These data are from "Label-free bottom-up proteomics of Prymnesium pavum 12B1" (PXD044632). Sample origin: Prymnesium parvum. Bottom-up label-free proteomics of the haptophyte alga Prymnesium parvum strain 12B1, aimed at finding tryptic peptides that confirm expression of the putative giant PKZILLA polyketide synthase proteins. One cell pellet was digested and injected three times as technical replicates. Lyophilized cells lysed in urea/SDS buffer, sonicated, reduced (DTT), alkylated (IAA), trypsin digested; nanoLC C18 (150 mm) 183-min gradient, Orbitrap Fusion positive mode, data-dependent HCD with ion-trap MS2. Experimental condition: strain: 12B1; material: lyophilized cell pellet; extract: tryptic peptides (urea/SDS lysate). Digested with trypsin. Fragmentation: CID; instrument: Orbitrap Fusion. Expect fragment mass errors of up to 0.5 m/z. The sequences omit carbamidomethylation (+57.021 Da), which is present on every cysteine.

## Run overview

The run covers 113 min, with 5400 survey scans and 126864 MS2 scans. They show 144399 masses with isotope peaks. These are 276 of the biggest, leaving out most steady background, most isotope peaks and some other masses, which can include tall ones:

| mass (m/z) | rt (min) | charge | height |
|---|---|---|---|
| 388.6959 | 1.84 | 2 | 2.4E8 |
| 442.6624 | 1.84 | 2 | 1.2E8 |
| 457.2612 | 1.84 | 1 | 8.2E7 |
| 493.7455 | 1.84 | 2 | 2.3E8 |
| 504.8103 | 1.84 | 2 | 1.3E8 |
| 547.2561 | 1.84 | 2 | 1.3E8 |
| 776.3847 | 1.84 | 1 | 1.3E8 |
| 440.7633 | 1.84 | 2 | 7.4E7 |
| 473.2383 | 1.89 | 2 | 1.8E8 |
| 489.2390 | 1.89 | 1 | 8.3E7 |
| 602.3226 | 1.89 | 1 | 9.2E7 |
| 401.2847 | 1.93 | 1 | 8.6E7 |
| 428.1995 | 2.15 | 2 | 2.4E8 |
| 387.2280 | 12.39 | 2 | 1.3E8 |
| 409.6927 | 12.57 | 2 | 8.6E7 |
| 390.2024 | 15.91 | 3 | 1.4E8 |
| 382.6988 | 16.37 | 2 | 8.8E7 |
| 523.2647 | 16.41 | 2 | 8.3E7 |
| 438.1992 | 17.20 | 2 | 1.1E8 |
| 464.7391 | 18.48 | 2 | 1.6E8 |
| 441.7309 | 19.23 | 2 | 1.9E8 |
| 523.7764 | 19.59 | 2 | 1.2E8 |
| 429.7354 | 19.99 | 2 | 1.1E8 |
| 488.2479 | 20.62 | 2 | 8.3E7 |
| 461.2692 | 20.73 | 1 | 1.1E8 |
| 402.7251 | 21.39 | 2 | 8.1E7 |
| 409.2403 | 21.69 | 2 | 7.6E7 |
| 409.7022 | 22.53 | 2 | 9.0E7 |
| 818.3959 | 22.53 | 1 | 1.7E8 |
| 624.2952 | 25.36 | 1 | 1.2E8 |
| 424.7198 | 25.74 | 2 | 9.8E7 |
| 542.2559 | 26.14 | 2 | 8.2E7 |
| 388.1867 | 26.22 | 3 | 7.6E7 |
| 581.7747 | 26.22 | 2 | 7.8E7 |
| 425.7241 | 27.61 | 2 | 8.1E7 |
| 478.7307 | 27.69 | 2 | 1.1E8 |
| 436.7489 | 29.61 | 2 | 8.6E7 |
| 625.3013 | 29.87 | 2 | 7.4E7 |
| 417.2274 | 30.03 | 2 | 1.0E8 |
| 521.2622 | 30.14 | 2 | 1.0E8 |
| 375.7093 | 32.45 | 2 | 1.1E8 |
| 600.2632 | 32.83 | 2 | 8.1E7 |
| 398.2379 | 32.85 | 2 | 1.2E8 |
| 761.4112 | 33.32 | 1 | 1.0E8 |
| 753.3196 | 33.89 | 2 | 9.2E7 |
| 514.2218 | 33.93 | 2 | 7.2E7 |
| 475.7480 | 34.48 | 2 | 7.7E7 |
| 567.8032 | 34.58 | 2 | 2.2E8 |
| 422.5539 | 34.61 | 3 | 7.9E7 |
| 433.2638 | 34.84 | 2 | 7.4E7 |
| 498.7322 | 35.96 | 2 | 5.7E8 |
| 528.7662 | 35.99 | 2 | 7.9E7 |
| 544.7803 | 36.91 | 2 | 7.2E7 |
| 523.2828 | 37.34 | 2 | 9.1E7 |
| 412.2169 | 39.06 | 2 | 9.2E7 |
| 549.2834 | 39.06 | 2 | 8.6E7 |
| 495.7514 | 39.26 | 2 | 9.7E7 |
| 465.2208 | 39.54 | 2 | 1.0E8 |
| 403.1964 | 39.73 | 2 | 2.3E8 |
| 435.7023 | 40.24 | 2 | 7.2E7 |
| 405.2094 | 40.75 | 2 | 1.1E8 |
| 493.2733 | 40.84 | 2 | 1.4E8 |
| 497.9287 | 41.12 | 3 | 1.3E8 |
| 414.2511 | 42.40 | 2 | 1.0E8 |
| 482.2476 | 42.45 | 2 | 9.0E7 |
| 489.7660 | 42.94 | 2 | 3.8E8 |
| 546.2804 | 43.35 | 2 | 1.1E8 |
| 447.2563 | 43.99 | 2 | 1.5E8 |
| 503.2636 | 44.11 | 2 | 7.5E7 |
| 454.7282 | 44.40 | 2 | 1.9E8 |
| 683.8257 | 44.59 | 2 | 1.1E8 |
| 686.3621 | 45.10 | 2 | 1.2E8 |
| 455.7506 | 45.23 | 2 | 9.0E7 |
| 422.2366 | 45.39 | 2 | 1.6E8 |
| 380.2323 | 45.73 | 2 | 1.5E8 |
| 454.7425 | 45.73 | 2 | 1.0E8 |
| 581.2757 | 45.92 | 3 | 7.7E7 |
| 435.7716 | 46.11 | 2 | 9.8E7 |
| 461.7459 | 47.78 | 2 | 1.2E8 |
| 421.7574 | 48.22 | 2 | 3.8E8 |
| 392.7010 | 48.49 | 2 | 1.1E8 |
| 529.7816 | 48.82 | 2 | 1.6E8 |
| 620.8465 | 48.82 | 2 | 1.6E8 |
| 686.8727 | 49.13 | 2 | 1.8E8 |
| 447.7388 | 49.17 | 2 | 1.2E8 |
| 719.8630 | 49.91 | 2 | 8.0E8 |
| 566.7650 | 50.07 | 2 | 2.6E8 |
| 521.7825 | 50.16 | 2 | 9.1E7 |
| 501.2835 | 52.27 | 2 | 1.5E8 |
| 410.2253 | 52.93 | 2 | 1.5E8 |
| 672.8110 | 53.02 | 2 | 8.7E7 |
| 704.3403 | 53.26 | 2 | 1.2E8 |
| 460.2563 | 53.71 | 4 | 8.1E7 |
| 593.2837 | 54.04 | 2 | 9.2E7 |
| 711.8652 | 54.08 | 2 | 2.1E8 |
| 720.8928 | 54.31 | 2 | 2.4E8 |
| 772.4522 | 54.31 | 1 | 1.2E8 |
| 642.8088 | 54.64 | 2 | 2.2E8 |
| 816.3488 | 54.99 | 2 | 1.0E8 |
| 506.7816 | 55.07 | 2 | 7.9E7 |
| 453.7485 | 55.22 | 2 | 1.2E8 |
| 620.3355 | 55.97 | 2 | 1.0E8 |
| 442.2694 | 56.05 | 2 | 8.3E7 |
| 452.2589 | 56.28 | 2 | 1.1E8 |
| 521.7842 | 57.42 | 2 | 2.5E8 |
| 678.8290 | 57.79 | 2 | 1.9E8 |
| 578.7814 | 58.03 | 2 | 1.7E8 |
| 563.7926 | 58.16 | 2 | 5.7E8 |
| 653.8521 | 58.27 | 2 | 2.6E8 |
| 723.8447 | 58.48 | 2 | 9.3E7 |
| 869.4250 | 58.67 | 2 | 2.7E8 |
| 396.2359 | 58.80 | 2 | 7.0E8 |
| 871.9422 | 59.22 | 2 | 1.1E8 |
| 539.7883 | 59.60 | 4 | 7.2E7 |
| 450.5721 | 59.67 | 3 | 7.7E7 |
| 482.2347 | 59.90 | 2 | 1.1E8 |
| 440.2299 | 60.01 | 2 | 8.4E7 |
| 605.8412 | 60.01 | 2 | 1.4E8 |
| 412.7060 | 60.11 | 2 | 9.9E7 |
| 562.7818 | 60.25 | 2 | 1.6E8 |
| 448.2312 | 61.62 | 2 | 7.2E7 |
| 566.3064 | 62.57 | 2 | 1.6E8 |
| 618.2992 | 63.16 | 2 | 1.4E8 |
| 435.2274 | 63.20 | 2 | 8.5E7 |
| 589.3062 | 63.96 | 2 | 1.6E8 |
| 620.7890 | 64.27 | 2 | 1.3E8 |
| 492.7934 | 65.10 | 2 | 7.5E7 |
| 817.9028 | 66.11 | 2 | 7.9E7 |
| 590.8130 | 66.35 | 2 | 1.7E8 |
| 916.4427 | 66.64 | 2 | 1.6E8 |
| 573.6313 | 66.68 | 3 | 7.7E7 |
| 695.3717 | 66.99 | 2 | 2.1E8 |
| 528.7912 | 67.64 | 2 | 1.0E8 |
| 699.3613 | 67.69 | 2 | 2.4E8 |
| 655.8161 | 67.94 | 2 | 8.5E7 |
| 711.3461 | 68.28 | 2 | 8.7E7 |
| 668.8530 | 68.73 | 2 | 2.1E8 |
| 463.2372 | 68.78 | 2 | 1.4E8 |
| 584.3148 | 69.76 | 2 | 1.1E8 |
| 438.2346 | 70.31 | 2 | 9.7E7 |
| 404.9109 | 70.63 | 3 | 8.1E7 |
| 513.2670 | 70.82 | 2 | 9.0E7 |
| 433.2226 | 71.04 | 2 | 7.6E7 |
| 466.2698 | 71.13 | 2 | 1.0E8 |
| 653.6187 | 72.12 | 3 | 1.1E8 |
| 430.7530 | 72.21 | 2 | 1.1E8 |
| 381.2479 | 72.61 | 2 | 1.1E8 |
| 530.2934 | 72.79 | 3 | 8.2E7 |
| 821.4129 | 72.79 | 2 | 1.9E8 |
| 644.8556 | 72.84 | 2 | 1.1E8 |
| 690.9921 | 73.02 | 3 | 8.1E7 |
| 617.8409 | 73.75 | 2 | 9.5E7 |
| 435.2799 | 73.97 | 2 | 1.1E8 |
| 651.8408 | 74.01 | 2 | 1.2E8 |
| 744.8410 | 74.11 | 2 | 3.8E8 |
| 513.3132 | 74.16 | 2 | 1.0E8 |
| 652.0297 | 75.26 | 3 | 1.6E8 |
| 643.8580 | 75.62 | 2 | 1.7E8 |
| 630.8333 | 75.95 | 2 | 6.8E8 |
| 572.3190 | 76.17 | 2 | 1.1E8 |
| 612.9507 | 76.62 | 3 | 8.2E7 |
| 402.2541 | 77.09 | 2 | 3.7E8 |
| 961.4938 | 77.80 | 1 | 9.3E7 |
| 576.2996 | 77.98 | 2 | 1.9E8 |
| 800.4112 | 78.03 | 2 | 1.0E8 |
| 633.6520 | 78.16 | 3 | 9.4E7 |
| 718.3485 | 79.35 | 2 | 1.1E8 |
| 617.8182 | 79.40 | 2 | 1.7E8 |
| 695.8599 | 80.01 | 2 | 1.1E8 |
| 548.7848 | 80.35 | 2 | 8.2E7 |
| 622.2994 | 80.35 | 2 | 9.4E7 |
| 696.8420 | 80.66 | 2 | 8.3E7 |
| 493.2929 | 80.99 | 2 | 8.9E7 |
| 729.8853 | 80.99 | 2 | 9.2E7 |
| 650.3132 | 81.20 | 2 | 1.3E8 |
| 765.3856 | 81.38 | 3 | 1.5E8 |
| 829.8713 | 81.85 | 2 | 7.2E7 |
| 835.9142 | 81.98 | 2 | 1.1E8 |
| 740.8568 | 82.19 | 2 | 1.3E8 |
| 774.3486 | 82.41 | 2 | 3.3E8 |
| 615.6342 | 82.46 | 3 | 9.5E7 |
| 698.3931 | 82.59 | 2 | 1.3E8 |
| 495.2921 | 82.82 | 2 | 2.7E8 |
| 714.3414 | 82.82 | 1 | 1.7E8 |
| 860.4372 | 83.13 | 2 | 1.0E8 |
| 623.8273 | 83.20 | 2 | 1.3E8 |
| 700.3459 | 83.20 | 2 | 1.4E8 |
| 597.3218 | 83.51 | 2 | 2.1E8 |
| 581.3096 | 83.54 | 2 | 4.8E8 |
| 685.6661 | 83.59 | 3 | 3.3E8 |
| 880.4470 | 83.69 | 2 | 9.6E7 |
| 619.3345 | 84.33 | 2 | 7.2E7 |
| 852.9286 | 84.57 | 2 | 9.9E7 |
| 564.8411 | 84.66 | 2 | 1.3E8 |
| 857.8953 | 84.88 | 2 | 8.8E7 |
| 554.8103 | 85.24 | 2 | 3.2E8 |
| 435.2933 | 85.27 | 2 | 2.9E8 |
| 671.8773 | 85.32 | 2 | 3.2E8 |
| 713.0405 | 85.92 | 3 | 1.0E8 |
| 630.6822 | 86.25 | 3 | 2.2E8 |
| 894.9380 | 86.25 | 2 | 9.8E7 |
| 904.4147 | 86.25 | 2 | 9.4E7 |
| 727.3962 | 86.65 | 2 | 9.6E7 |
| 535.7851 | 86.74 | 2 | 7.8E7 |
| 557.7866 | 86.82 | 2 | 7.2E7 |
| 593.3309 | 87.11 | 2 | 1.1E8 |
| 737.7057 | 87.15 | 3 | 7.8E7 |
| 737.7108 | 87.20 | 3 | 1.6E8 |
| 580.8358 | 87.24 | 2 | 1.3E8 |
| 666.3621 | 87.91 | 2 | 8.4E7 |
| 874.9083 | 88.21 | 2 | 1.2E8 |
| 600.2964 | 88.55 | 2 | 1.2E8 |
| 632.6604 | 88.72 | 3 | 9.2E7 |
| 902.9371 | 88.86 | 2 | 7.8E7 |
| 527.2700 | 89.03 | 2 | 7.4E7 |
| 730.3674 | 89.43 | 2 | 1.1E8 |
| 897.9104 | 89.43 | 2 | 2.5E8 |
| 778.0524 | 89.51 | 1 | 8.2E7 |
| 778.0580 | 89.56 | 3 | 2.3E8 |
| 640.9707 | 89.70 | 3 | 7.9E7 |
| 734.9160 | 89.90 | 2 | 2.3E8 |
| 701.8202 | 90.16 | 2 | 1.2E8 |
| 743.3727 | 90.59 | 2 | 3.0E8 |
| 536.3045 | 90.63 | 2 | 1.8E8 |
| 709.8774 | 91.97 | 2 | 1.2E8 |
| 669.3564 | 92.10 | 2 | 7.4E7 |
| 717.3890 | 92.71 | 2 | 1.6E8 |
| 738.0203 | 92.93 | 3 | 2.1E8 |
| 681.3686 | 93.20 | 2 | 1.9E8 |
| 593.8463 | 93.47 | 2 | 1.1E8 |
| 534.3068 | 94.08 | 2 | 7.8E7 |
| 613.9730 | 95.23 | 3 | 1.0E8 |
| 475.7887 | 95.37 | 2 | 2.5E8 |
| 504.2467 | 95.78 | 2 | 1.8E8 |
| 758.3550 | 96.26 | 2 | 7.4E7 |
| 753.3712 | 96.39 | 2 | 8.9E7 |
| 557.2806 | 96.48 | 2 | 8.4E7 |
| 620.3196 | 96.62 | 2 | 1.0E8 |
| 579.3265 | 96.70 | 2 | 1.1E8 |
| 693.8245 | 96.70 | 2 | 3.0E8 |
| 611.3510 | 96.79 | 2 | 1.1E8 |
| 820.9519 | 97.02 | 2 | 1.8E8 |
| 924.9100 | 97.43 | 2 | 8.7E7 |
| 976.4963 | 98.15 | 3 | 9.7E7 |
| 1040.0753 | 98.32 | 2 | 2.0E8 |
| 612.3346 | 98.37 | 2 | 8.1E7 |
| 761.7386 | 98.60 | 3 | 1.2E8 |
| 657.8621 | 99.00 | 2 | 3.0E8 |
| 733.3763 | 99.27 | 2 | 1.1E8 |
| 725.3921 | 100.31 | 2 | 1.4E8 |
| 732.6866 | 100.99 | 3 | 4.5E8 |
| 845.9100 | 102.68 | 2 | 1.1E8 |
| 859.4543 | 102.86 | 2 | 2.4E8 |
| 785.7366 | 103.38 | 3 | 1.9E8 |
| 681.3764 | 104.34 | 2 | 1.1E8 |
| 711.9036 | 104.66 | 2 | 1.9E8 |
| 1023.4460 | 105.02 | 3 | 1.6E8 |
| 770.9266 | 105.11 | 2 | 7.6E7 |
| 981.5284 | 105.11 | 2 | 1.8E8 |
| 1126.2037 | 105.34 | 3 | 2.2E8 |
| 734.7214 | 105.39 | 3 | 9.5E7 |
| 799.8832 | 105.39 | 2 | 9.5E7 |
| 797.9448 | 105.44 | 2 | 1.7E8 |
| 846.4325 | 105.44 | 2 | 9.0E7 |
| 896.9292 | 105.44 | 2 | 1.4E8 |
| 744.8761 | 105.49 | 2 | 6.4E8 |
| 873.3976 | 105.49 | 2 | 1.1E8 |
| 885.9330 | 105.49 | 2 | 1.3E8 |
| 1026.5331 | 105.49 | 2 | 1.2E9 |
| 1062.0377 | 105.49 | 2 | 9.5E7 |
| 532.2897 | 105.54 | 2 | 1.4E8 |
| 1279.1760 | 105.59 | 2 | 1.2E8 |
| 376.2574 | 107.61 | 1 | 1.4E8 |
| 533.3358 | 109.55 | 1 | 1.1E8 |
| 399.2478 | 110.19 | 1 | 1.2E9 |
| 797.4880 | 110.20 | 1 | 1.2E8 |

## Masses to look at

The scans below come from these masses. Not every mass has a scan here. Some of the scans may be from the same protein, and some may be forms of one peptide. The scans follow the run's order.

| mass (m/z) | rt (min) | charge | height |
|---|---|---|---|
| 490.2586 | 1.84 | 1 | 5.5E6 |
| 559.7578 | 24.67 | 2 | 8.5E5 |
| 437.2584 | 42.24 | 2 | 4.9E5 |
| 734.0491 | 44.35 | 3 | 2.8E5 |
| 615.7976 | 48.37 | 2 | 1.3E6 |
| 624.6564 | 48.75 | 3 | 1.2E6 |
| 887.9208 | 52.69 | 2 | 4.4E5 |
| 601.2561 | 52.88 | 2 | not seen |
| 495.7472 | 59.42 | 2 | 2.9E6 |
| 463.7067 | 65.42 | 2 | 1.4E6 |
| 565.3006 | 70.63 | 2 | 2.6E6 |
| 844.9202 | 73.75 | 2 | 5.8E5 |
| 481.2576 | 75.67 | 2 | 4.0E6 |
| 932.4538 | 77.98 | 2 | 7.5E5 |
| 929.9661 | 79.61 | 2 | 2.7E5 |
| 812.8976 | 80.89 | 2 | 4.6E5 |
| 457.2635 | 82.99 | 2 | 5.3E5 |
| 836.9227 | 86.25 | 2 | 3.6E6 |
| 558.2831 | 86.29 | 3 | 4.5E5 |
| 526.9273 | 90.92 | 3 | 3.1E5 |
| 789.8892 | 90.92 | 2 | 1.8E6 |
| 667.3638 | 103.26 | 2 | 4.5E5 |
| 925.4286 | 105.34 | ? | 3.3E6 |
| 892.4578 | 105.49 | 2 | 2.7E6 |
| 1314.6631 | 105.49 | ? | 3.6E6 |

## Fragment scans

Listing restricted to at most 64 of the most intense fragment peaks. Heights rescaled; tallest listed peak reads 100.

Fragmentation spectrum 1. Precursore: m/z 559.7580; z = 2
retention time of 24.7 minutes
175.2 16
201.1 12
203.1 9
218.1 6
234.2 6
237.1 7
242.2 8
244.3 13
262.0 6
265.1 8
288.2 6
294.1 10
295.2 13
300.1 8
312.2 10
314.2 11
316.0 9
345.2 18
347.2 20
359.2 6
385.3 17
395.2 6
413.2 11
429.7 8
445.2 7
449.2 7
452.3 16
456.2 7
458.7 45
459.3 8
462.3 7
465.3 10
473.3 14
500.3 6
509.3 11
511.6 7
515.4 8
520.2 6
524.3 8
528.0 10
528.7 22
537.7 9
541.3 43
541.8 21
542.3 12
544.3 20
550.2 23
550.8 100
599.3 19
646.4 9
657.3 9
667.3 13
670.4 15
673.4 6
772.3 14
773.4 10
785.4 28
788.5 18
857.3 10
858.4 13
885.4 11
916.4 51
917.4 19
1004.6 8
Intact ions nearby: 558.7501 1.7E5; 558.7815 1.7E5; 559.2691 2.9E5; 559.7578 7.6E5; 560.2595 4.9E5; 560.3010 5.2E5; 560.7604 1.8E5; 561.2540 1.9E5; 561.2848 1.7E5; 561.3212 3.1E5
What each peak is:
175.2	a2+
203.1	b2+
234.2	y2+
316.0	b3-H2O+
347.2	y3+
445.2	y4-NH3+
449.2	b4+
458.7	y8++
462.3	y4+
500.3	y9-H2O++
509.3	y9++
520.2	b5+
550.8	parent-H2O++
599.3	y5+
657.3	b6+
670.4	y6+
772.3	b7+
785.4	y7+
857.3	a8+
885.4	b8+
916.4	y8+
917.4	y8+ 13C
Proposed peptides:
  TTMDAHDLSK | secure

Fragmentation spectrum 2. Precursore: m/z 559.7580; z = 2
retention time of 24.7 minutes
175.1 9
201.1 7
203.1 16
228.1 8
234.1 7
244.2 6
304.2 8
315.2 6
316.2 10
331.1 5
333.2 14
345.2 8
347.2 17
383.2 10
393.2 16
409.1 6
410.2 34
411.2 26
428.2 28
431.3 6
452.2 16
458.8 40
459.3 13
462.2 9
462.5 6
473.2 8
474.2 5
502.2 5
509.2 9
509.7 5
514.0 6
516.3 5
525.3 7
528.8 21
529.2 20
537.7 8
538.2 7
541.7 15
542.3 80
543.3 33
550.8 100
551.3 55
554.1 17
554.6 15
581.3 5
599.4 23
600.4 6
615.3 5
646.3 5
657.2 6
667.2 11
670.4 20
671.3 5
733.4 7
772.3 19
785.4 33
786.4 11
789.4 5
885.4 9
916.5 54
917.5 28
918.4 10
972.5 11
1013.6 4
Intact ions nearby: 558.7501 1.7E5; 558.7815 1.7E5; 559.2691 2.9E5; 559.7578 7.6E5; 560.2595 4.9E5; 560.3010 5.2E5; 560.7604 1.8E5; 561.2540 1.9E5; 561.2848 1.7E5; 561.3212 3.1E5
The same precursor as scan 1 and at about the same time. Recurring here: scan 1's y3+, y4+, y5+, y6+, y7+, y8+, y8++ and y9++.
What each peak is:
175.1	a2+
203.1	b2+
234.1	y2+
316.2	b3-H2O+
347.2	y3+
393.2	y7++
431.3	b4-H2O+
458.8	y8++
462.2	y4+
502.2	b5-H2O+
509.2	y9++
550.8	parent-H2O++
581.3	y5-H2O+
599.4	y5+
600.4	y5+ 13C
657.2	b6+
670.4	y6+
671.3	y6+ 13C
772.3	b7+
785.4	y7+
786.4	y7+ 13C
885.4	b8+
916.5	y8+
917.5	y8+ 13C
972.5	b9+
Proposed peptides:
  TTMDAHDLSK | secure

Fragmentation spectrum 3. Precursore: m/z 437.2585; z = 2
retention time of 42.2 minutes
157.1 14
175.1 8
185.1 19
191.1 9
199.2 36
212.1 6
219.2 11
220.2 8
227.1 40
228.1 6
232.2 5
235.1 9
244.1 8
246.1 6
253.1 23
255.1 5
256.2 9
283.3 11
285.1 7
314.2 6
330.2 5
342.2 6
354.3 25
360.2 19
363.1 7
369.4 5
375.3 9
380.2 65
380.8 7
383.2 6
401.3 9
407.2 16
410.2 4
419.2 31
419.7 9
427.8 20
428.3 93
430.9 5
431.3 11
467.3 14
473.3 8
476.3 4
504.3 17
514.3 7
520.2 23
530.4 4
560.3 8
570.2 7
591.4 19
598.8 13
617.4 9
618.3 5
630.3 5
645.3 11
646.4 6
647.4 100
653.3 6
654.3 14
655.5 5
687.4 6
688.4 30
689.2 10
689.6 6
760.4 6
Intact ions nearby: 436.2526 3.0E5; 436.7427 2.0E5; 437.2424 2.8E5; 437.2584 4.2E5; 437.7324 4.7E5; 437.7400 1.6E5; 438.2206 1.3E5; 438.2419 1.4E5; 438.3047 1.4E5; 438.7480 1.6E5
What each peak is:
157.1	y1-H2O+
175.1	y1+
199.2	a2+
227.1	b2+
232.2	y2+
314.2	b3+
342.2	y3-H2O+
360.2	y3+
383.2	b4-H2O+
401.3	b4+
428.3	parent-H2O++
473.3	y4+
514.3	b5+
560.3	y5+
630.3	y6-NH3+
647.4	y6+
760.4	y7+
Proposed peptides:
  LLSSLQGR | secure

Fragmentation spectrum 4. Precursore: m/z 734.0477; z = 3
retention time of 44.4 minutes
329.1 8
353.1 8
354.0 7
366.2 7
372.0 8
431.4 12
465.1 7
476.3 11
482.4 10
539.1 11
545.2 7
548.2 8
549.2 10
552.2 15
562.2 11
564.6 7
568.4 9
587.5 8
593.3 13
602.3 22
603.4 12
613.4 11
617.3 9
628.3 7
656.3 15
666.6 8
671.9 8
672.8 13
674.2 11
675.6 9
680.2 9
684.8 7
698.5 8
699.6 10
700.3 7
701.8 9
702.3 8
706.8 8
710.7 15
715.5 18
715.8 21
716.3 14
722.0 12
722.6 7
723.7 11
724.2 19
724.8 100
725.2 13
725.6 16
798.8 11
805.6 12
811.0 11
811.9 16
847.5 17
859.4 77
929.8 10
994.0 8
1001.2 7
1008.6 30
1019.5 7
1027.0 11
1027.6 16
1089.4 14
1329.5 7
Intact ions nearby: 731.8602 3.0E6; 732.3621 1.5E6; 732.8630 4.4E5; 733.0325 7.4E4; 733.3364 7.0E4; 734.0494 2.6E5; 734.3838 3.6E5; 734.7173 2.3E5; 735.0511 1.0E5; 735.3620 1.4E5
What each peak is:
545.2	y9++
602.3	y10++
613.4	b12++
700.3	y6-H2O+
710.7	y19+++
811.0	y14++
847.5	y7+
859.4	y15++
1008.6	y18++
1027.6	b19++
1089.4	y9+
Proposed peptides:
  ALLGKPTESTLNQEDQKAEK | probable

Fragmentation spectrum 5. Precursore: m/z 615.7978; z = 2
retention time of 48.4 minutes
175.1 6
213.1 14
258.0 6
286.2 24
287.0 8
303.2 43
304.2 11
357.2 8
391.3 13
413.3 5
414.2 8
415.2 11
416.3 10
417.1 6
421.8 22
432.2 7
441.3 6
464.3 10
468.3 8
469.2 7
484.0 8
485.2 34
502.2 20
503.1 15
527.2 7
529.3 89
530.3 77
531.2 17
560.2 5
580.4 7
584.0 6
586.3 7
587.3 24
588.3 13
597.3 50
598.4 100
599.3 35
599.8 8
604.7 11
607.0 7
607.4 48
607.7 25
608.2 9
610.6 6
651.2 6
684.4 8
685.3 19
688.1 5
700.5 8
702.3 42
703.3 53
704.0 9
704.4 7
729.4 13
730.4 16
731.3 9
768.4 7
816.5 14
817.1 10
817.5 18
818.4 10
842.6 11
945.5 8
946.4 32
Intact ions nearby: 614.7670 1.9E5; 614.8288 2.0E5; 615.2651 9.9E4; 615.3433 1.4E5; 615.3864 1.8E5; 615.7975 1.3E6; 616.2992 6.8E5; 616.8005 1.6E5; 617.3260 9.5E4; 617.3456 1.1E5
What each peak is:
175.1	y1+
286.2	b3+
303.2	y2+
414.2	y3-H2O+
415.2	b4+
432.2	y3+
502.2	b5+
529.3	y4+
587.3	a6+
597.3	b6-H2O+
607.0	parent-H2O++
684.4	b7-H2O+
702.3	b7+
729.4	y6+
816.5	y7+
945.5	y8+
Proposed peptides:
  DAVESLSPEQR | secure

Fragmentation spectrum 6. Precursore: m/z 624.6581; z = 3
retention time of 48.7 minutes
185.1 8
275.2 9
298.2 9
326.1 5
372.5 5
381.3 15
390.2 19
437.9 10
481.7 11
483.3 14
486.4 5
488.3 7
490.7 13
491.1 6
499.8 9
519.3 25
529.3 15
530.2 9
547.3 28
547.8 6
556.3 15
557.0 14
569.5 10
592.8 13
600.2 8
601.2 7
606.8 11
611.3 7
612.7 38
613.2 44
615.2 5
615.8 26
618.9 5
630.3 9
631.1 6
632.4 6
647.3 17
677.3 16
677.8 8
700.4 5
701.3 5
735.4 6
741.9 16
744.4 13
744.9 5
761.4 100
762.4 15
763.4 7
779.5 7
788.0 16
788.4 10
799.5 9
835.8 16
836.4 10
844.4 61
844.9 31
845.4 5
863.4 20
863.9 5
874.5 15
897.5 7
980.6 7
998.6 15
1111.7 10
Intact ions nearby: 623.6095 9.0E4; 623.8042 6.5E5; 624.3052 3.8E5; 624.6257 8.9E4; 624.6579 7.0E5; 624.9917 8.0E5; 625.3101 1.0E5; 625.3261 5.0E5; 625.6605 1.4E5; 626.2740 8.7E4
Compared with scan 4, this peptide measures about 328.17 Da lighter. The peaks in common include that scan's b12++. Moved by the same mass, divided by the ion's charge: that scan's b19++ to 863.4 (b16++ here), y7+ to 519.3 (y4+ here), y9+ to 761.4 (y6+ here), y9++ to 381.3 (y6++ here), y10++ to 437.9 (y7++ here).
What each peak is:
185.1	b2+
275.2	y2+
298.2	b3+
381.3	y6++
390.2	y3+
437.9	y7++
483.3	b5+
488.3	y8++
499.8	b10++
519.3	y4+
547.3	b11-H2O++
556.3	b11++
613.2	b12++
630.3	y5-NH3+
647.3	y5+
677.3	b13++
741.9	b14++
744.4	y6-NH3+
761.4	y6+
762.4	y6+ 13C
788.0	y14++
799.5	b15++
844.4	y15++
863.4	b16++
874.5	y7+
897.5	b9+
980.6	b10-H2O+
998.6	b10+
1111.7	b11+
Proposed peptides:
  ALLGKPTESTLNQEDQK | secure

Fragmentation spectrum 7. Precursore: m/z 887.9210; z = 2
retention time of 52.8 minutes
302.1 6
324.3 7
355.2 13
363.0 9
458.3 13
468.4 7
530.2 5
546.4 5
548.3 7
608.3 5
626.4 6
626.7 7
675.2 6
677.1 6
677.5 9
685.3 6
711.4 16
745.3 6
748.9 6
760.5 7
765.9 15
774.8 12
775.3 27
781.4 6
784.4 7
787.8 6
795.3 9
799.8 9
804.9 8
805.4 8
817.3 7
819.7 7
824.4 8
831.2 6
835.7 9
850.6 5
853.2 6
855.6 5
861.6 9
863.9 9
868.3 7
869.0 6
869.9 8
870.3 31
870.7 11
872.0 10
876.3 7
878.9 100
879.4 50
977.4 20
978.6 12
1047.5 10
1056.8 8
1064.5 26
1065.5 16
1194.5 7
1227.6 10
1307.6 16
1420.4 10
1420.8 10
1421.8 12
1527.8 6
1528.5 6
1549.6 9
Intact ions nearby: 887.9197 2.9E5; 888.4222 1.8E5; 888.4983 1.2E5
What each peak is:
355.2	b3+
468.4	b4+
530.2	y5-H2O+
548.3	y5+
711.4	b6+
765.9	y14-H2O++
774.8	y14++
781.4	b7-NH3+
805.4	y7+
855.6	b8+
878.9	parent-H2O++
977.4	y9+
978.6	y9+ 13C
1047.5	y10-NH3+
1064.5	y10+
1065.5	y10+ 13C
1227.6	b11+
1307.6	y12+
1420.8	y13+
1527.8	b14+
Proposed peptides:
  LIQLNESGDQENADTK | secure

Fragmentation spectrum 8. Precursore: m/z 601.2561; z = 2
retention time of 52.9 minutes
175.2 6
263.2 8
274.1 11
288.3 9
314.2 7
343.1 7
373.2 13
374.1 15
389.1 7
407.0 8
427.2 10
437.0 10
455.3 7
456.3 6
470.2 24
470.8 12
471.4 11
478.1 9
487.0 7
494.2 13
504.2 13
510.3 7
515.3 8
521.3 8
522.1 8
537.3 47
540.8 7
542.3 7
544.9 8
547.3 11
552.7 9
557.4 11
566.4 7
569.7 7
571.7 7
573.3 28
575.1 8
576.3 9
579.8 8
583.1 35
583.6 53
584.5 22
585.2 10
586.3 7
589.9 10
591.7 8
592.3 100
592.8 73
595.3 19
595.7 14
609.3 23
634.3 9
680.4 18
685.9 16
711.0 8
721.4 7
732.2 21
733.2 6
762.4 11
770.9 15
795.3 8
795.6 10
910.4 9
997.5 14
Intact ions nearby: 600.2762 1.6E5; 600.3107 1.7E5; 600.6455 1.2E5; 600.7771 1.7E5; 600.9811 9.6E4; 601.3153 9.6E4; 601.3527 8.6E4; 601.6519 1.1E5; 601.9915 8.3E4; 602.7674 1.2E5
What each peak is:
175.2	y1+
274.1	y2+ or b3-H2O+
389.1	b4-H2O+
407.0	b4+
437.0	y3+
494.2	y4+
504.2	b5-H2O+
575.1	b6-H2O+
592.3	parent-H2O++
609.3	y5+
680.4	y6+
795.3	y7+
910.4	y8+
997.5	y9+
Proposed peptides:
  FGSDDADGYVR | secure

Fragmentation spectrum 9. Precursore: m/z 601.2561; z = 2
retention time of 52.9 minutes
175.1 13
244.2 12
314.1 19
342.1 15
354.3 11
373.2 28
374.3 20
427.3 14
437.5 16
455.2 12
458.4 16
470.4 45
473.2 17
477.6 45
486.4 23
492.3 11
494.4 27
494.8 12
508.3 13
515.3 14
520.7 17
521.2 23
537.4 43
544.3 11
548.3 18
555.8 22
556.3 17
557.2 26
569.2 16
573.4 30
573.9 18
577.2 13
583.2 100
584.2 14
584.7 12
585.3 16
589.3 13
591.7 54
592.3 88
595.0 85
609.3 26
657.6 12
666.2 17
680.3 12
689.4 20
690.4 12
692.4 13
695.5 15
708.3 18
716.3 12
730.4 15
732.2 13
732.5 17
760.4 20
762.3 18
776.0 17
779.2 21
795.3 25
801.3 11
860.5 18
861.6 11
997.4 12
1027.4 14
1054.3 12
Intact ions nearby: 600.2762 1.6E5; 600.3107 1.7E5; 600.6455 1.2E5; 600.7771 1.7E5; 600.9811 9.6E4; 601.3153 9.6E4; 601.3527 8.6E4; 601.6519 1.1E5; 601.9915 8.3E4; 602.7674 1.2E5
The same precursor as scan 8 and at about the same time. Shared peaks include scan 8's y1+, y4+, y5+, y6+, y7+ and y9+.
What each peak is:
175.1	y1+
494.4	y4+
592.3	parent-H2O++
609.3	y5+
680.3	y6+
708.3	b7+
795.3	y7+
997.4	y9+
1027.4	b10+
1054.3	y10+
Proposed peptides:
  FGSDDADGYVR | secure

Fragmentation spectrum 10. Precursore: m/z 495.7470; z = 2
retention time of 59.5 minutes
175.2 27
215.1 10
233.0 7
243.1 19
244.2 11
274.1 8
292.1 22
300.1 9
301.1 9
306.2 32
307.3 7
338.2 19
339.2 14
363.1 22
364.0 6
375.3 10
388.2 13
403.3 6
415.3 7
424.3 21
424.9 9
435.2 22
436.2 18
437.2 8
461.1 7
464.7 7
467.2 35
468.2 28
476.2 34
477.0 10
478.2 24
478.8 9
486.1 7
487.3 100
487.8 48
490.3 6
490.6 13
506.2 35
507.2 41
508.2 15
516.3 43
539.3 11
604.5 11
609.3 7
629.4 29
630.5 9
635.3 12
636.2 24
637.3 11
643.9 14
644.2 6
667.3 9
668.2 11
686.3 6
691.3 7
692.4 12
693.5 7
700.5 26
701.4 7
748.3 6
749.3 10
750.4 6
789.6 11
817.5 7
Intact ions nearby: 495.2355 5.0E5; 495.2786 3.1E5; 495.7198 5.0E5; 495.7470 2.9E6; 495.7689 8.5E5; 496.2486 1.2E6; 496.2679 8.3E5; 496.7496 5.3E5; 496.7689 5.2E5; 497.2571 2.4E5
What each peak is:
175.2	y1+
215.1	a2+
243.1	b2+
306.2	y2+
338.2	b3-H2O+
435.2	y3+
467.2	b4-H2O+
506.2	y4+
635.3	y5+
667.3	b6-H2O+
748.3	y6+
Proposed peptides:
  ELLEAEMR | secure

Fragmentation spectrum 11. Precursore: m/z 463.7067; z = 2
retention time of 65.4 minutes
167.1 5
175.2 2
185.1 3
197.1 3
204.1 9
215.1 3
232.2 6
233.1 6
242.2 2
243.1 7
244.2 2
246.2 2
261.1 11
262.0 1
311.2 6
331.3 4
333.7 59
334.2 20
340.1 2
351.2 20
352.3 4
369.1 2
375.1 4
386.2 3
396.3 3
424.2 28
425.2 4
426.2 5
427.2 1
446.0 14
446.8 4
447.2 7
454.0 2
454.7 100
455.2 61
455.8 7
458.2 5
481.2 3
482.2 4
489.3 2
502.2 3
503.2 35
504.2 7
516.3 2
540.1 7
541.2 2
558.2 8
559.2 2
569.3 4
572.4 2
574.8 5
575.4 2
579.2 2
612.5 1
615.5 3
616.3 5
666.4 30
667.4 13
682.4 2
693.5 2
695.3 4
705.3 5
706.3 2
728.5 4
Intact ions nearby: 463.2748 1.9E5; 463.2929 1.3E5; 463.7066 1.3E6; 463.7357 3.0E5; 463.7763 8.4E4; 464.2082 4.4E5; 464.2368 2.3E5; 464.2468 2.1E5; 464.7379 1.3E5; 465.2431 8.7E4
What each peak is:
204.1	y2+
243.1	b2-H2O+
261.1	b2+
333.7	y6++
351.2	y3+
352.3	y3+ 13C
454.7	parent-H2O++
482.2	y4+
558.2	b5-H2O+
559.2	b5-H2O+ 13C
569.3	y5+
666.4	y6+
667.4	y6+ 13C
705.3	b6-H2O+
706.3	b6-H2O+ 13C
Proposed peptides:
  EMPSMFGK | probable

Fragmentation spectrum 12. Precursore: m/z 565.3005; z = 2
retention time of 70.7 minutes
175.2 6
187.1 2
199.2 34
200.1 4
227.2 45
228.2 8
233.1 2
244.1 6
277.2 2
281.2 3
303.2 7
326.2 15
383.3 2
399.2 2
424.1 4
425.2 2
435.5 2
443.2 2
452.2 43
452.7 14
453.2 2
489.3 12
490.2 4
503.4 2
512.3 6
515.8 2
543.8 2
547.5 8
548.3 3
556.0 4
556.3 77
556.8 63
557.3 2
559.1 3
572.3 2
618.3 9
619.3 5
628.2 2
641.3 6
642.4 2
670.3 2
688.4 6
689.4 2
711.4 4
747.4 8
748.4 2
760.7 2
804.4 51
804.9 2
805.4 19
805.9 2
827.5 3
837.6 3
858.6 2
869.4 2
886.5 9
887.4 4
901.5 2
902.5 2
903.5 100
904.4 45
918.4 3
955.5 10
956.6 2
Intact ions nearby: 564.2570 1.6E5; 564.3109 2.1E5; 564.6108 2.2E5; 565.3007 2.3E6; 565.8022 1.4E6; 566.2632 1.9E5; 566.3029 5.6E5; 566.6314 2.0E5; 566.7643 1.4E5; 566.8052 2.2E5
What each peak is:
175.2	y1+
199.2	a2+
227.2	b2+
303.2	y2+
326.2	b3+
383.3	b4+
452.2	y7++
489.3	y3+
490.2	y3+ 13C
512.3	b5+
556.3	parent-H2O++
618.3	y4+
619.3	y4+ 13C
641.3	b6+
642.4	b6+ 13C
747.4	y5+
748.4	y5+ 13C
804.4	y6+
827.5	b7+
886.5	y7-NH3+
887.4	y7-NH3+ 13C
903.5	y7+
904.4	y7+ 13C
955.5	b8+
956.6	b8+ 13C
Proposed peptides:
  LIVGEEWQR | secure

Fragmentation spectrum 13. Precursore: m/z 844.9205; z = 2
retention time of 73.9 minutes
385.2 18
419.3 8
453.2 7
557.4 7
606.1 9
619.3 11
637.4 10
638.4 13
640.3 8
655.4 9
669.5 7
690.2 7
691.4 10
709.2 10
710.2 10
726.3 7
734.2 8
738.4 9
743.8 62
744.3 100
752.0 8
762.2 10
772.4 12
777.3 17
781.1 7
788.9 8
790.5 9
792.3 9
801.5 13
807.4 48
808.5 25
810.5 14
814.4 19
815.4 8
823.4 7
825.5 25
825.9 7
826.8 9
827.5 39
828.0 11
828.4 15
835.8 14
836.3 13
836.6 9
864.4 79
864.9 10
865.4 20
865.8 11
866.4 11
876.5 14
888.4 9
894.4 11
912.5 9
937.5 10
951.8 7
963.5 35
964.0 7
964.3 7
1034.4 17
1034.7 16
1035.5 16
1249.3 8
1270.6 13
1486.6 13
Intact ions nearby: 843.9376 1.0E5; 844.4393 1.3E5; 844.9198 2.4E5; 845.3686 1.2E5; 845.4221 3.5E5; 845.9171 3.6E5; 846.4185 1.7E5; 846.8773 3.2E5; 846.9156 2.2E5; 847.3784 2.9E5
What each peak is:
419.3	y3+
453.2	b5-H2O+
637.4	b7-H2O+
638.4	b7-NH3+
655.4	b7+
726.3	b8+
744.3	y14++
777.3	y6+
807.4	b9-H2O+
808.5	b9-H2O+ 13C
825.5	b9+
835.8	parent-H2O++
864.4	y7+
894.4	b10-H2O+
912.5	b10+
963.5	y8+
1034.4	y9+
1270.6	b13+
Proposed peptides:
  TTPGNALAVSPNM[+15.9949]PFR | probable

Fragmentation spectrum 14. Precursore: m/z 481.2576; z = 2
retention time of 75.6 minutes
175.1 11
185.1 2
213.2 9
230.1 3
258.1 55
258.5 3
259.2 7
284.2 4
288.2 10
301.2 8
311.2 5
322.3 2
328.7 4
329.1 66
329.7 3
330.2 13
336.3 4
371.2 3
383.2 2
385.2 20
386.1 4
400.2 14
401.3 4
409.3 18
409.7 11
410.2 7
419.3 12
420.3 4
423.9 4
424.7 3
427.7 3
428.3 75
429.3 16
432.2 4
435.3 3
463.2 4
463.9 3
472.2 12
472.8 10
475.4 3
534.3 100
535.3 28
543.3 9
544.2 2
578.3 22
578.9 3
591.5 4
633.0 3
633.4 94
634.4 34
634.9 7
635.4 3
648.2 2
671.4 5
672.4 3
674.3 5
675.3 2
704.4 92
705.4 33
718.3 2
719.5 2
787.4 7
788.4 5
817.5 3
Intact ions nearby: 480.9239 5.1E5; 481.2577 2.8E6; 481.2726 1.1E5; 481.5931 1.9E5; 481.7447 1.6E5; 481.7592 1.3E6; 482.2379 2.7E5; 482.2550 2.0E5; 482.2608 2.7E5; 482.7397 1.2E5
What each peak is:
175.1	y1+
230.1	a3+
258.1	b3+
288.2	y2+
301.2	a4+
311.2	b4-H2O+
329.1	b4+
400.2	a5+ or y7-H2O++
409.3	y7++
419.3	y3+
420.3	y3+ 13C
428.3	b5+
429.3	b5+ 13C
472.2	parent-H2O++
534.3	y4+
535.3	y4+ 13C
543.3	b6+
544.2	b6+ 13C
633.4	y5+
634.4	y5+ 13C
674.3	b7+
675.3	b7+ 13C
704.4	y6+
705.4	y6+ 13C
787.4	b8+
788.4	b8+ 13C
817.5	y7+
Proposed peptides:
  SGLAVDMLR | secure

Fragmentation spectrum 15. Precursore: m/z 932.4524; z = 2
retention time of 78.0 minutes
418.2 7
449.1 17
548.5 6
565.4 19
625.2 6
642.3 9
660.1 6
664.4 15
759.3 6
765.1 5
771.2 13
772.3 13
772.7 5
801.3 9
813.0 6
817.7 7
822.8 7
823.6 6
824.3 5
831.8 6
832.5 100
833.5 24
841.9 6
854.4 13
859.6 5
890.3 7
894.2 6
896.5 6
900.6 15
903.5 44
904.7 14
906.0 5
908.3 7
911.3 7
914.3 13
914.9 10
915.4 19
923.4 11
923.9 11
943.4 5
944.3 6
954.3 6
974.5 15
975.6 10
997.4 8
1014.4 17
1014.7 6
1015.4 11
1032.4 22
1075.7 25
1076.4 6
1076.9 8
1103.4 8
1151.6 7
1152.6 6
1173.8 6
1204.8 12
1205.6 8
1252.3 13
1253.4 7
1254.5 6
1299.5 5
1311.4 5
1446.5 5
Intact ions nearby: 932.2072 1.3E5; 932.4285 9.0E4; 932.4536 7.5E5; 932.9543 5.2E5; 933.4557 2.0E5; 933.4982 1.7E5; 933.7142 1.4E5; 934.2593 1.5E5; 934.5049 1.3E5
What each peak is:
418.2	y4+
565.4	y5+
642.3	b7-H2O+
664.4	y6+
771.2	b8-H2O+
772.3	b8-NH3+
832.5	y8+
833.5	y8+ 13C
890.3	b9+
903.5	y9+
923.4	parent-H2O++
943.4	b10-H2O+
944.3	b10-NH3+
974.5	y10+
975.6	y10+ 13C
1014.4	b11-H2O+
1032.4	b11+
1075.7	y11+
1204.8	y12+
1299.5	b14+
1446.5	b15+
Proposed peptides:
  ESSGNGQETAAPAVFGLTK | secure

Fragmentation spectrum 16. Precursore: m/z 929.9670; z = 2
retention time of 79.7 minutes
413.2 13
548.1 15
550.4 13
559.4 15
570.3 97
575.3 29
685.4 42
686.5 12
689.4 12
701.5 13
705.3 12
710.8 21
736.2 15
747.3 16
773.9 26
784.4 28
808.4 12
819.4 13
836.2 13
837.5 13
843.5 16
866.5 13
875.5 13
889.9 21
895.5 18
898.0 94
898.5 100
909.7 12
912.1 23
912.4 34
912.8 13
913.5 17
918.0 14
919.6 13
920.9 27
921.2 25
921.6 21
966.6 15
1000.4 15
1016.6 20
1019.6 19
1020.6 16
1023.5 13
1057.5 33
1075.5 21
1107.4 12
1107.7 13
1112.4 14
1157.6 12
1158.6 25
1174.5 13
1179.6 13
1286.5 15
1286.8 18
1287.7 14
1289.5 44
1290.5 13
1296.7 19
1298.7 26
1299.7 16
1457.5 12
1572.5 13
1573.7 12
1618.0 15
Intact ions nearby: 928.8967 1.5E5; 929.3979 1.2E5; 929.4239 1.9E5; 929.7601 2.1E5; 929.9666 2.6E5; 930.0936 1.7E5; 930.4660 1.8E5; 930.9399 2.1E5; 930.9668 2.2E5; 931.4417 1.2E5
What each peak is:
570.3	y5+
685.4	y6+
686.5	y6+ 13C
701.5	b6+
784.4	y7+ or b7-H2O+
913.5	y8+
920.9	parent-H2O++
1000.4	y9+
1057.5	y10+
1075.5	b10+
1157.6	b11-NH3+
1158.6	y11+
1174.5	b11+
1289.5	b12+
1290.5	b12+ 13C
1618.0	y15+
Proposed peptides:
  IQLSMQTGSEVDPAQVR | secure

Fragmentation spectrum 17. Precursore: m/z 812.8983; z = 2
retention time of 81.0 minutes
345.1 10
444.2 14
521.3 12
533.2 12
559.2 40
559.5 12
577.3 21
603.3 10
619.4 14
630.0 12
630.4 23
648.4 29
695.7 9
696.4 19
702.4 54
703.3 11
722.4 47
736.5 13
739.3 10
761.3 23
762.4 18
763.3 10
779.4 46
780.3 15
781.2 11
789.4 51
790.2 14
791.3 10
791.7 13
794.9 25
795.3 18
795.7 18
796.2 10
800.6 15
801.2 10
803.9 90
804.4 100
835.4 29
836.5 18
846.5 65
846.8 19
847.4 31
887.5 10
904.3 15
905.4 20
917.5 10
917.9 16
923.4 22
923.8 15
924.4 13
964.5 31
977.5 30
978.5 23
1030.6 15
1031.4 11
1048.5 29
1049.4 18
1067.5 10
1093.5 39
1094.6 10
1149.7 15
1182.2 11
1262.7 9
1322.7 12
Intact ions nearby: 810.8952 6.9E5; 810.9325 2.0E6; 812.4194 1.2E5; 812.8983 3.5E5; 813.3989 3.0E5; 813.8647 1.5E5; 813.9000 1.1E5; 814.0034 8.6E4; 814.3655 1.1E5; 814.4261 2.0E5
What each peak is:
345.1	b3-H2O+
577.3	b5+
630.4	b6-H2O+
648.4	b6+
702.4	y6+
703.3	y6+ 13C
761.3	b7-H2O+
779.4	b7+
780.3	b7+ 13C
789.4	y7+
804.4	parent-H2O++
846.5	y8+
905.4	b9-H2O+
923.4	b9+
977.5	y9+
978.5	y9+ 13C
1048.5	y10+
1049.4	y10+ 13C
1149.7	y11+
1262.7	y12+
Proposed peptides:
  AYQLTAMGSPTLTDR | secure

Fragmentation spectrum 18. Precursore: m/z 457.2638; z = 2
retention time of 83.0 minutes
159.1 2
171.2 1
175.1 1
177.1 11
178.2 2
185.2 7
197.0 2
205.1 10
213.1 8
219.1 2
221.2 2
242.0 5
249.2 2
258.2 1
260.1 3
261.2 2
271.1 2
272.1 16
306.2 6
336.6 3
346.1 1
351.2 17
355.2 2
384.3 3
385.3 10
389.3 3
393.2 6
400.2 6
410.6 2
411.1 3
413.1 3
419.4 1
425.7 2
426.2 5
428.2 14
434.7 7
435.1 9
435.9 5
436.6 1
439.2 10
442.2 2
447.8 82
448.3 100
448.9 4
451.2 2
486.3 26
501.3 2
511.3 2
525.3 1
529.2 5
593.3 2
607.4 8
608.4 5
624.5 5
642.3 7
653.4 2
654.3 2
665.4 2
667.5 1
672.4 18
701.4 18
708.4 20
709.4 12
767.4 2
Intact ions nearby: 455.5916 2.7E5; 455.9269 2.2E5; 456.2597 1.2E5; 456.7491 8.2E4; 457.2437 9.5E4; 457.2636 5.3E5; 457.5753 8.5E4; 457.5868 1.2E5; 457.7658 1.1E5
What each peak is:
159.1	imm(W)
242.0	b3+
272.1	y2+
385.3	y3+
393.2	y6++
400.2	a4+
428.2	b4+
448.3	parent-H2O++
486.3	y4+
511.3	b5-H2O+
529.2	b5+
642.3	b6+
672.4	y5+
767.4	y6-H2O+
Proposed peptides:
  AGLWTIPR | secure

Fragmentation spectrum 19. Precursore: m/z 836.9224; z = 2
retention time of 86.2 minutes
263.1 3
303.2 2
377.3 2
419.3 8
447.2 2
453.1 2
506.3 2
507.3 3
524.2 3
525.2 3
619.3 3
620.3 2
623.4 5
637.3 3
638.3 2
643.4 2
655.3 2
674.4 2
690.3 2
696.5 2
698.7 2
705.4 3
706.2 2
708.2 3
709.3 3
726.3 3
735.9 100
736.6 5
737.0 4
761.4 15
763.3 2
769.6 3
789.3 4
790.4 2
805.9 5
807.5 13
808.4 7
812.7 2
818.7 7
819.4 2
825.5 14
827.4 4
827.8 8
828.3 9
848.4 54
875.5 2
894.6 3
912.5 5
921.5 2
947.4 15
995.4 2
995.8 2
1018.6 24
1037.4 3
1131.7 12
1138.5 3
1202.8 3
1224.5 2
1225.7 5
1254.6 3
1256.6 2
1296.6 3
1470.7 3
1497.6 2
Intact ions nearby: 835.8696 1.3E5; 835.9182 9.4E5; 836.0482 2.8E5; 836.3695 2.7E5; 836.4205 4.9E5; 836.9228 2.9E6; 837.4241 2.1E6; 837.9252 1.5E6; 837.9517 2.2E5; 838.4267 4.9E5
Compared with scan 13, the neutral mass is about 16.00 Da lighter. The peaks in common include scan 13's b7+, b8+, b9+, b10+ and y3+. Shifted by that mass: scan 13's b13+ to 1254.6, y6+ to 761.4, y7+ to 848.4, y8+ to 947.4, y9+ to 1018.6.
What each peak is:
419.3	y3+
524.2	b6-H2O+
637.3	b7-H2O+
655.3	b7+
709.3	b8-NH3+
726.3	b8+
735.9	y14++
761.4	y6+
807.5	b9-H2O+
825.5	b9+
828.3	parent-H2O++
848.4	y7+
894.6	b10-H2O+
912.5	b10+
947.4	y8+
1018.6	y9+
1131.7	y10+
1254.6	b13+
Proposed peptides:
  TTPGNALAVSPNMPFR | secure

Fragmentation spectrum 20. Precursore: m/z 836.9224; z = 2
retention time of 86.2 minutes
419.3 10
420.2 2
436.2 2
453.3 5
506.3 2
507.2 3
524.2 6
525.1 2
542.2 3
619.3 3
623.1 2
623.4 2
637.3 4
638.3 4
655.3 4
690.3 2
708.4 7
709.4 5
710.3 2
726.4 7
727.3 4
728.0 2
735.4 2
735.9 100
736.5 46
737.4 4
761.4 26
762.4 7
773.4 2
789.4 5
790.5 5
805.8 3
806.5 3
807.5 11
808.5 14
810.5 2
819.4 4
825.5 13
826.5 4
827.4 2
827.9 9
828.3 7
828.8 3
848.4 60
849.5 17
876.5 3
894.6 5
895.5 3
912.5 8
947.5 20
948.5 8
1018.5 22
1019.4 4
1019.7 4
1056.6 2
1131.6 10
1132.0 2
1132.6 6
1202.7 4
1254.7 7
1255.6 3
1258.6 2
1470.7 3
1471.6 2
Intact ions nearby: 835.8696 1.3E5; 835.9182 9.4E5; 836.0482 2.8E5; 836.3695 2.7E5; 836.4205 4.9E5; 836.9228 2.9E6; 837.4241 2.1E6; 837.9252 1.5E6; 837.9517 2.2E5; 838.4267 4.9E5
The same precursor as scan 19 and at about the same time. Recurring here: that scan's b13+, y3+, y6+, y7+, y8+, y9+, y10+ and y14++.
What each peak is:
419.3	y3+
420.2	y3+ 13C
453.3	b5-H2O+
524.2	b6-H2O+
525.1	b6-H2O+ 13C
542.2	b6+
637.3	b7-H2O+
655.3	b7+
708.4	b8-H2O+
726.4	b8+
727.3	b8+ 13C
735.9	y14++
761.4	y6+
762.4	y6+ 13C
807.5	b9-H2O+
808.5	b9-NH3+
825.5	b9+
826.5	b9+ 13C
827.9	parent-H2O++
848.4	y7+
849.5	y7+ 13C
894.6	b10-H2O+
912.5	b10+
947.5	y8+
948.5	y8+ 13C
1018.5	y9+
1019.4	y9+ 13C
1131.6	y10+
1202.7	y11+
1254.7	b13+
1255.6	b13+ 13C
Proposed peptides:
  TTPGNALAVSPNMPFR | secure

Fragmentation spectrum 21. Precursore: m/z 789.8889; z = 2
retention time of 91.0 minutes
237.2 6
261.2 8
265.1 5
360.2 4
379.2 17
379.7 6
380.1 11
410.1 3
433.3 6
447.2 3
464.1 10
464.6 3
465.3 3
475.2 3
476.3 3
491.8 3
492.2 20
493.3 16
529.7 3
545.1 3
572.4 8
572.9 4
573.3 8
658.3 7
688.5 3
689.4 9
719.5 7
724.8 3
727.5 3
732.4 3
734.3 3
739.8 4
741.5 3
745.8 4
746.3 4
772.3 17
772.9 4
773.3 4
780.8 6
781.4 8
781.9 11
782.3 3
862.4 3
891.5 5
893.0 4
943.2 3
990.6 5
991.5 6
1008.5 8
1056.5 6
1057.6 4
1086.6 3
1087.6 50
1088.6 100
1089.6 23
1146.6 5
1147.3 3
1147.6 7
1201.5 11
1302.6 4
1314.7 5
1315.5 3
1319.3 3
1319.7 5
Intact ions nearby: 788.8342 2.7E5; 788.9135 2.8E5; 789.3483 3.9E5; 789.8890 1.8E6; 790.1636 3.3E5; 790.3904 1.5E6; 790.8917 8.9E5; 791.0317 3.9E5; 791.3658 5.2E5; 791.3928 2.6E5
What each peak is:
237.2	a2+
261.2	y2+
265.1	b2+
360.2	y3+
379.2	b3+
464.1	a4+
492.2	b4+
572.4	y5+ or b5-NH3+
688.5	b6+
719.5	y6+
727.5	b7-H2O+
891.5	y8+
1086.6	b10-H2O+
1087.6	y10+
1201.5	b11-H2O+
1314.7	y12+
1315.5	y12+ 13C
Proposed peptides:
  TYNLPVGDFPDVNK | secure

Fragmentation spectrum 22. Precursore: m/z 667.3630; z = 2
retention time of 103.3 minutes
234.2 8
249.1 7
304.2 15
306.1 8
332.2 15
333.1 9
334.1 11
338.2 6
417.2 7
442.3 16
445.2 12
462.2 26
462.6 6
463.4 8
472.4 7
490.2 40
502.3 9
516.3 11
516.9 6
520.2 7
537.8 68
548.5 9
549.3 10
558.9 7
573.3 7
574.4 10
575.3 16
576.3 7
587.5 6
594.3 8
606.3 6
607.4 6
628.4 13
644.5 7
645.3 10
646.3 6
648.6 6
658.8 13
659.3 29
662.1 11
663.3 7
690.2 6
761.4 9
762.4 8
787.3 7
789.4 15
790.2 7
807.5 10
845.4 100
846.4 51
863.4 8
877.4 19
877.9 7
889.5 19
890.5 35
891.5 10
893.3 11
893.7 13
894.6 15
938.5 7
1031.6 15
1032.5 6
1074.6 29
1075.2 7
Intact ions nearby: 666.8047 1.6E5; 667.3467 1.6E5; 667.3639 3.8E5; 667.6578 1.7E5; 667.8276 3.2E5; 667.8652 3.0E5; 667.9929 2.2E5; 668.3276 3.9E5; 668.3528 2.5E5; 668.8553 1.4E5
What each peak is:
304.2	a3+ or y2-H2O+
332.2	b3+
445.2	b4+
502.3	b5+
548.5	y4+
573.3	b6+
645.3	y5-NH3+
662.1	y5+
761.4	y6+
889.5	y8+
Proposed peptides:
  FALLGAVNPEFR | probable

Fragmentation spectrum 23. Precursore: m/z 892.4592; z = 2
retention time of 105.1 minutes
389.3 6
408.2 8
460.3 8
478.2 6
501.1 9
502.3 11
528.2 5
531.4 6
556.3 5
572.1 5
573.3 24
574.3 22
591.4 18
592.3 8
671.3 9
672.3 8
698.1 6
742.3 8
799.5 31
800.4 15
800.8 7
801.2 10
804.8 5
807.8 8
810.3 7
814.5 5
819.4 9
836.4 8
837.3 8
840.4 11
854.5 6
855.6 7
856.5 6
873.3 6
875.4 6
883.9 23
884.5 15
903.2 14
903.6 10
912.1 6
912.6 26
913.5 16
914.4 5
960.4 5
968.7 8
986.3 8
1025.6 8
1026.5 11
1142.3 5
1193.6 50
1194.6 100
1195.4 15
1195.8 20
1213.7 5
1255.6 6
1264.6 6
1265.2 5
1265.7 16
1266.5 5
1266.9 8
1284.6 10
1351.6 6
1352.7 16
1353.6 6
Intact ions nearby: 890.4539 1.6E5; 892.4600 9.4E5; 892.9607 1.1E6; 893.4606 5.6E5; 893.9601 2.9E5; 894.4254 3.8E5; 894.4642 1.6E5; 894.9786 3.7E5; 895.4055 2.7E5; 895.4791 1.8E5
What each peak is:
501.1	y4+
502.3	b5-H2O+
573.3	b6-H2O+
591.4	b6+
592.3	b6+ 13C
671.3	y6+
799.5	y7+
800.4	y7+ 13C
854.5	b9-H2O+
912.6	y8+
913.5	y8+ 13C
1025.6	y9+
1193.6	y11+
1194.6	b12-H2O+
1264.6	y12+
1265.7	b13-H2O+
1266.5	b13-H2O+ 13C
1351.6	y13+
Proposed peptides:
  IATFSAPALLQVAHESE | secure

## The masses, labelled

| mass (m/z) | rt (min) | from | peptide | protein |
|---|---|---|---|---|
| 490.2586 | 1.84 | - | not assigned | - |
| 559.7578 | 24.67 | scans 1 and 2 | TTMDAHDLSK | Calmodulin (A0AB34J7Z0) |
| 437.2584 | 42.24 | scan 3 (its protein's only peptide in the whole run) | LLSSLQGR | MRH domain-containing protein (A0AB34IGL5) (rests on one peptide) |
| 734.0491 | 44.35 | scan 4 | ALLGKPTESTLNQEDQKAEK | Uncharacterized protein (A0AB34JMU9) |
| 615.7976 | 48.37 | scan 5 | DAVESLSPEQR | Uncharacterized protein (A0AB34JMU9) |
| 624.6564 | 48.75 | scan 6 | ALLGKPTESTLNQEDQK | Uncharacterized protein (A0AB34JMU9) |
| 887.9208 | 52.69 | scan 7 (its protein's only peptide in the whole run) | LIQLNESGDQENADTK | Uncharacterized protein (A0AB34IXL5) (rests on one peptide) |
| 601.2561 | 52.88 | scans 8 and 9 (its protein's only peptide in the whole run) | FGSDDADGYVR | Uncharacterized protein (A0AB34J337) (rests on one peptide) |
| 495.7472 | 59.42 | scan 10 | ELLEAEMR | Calmodulin (A0AB34J7Z0) |
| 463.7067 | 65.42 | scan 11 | EMPSMFGK | Calmodulin (A0AB34J7Z0) |
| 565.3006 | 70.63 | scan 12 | LIVGEEWQR | Uncharacterized protein (A0AB34JMU9) |
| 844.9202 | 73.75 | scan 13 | TTPGNALAVSPNM[+15.9949]PFR | Calmodulin (A0AB34J7Z0) |
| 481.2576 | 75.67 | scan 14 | SGLAVDMLR | Calmodulin (A0AB34J7Z0) |
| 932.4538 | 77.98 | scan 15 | ESSGNGQETAAPAVFGLTK | UBX domain-containing protein (A0AB34JU11) |
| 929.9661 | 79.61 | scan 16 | IQLSMQTGSEVDPAQVR | Protein C10 (A0AB34IWZ9) |
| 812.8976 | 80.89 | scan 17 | AYQLTAMGSPTLTDR | UBX domain-containing protein (A0AB34JU11) |
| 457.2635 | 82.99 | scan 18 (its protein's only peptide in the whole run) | AGLWTIPR | Glycosyltransferase family 92 protein (A0AB34KBH3) (rests on one peptide) |
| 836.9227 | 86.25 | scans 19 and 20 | TTPGNALAVSPNMPFR | Calmodulin (A0AB34J7Z0) |
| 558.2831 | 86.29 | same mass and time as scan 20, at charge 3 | TTPGNALAVSPNMPFR | Calmodulin (A0AB34J7Z0) |
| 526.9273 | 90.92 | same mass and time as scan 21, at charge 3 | TYNLPVGDFPDVNK | Calmodulin (A0AB34J7Z0) |
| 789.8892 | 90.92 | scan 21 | TYNLPVGDFPDVNK | Calmodulin (A0AB34J7Z0) |
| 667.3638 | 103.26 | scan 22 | FALLGAVNPEFR | Protein C10 (A0AB34IWZ9) |
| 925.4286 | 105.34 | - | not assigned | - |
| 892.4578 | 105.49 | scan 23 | IATFSAPALLQVAHESE | Uncharacterized protein (A0AB34JMU9) |
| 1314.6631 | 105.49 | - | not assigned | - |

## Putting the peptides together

- Scans 1, 2, 10, 11, 13, 14, 19, 20 and 21: 6 peptides of Calmodulin (AB1Y20_003892, A0AB34J7Z0). These scans cover residues 101-116, 263-270, 311-318, 339-352, 355-364 and 489-497 of its 548 residues.
- Scans 4, 5, 6, 12 and 23: 5 peptides of Uncharacterized protein (AB1Y20_017509, A0AB34JMU9). These scans cover residues 554-564, 841-849, 854-873 and 953-969 of its 969 residues.
- Scans 15 and 17: 2 peptides of UBX domain-containing protein (AB1Y20_019405, A0AB34JU11). These scans cover residues 115-133 and 373-387 of its 407 residues.
- Scans 16 and 22: 2 peptides of Protein C10 (AB1Y20_004519, A0AB34IWZ9). These scans cover residues 80-96 and 265-276 of its 320 residues.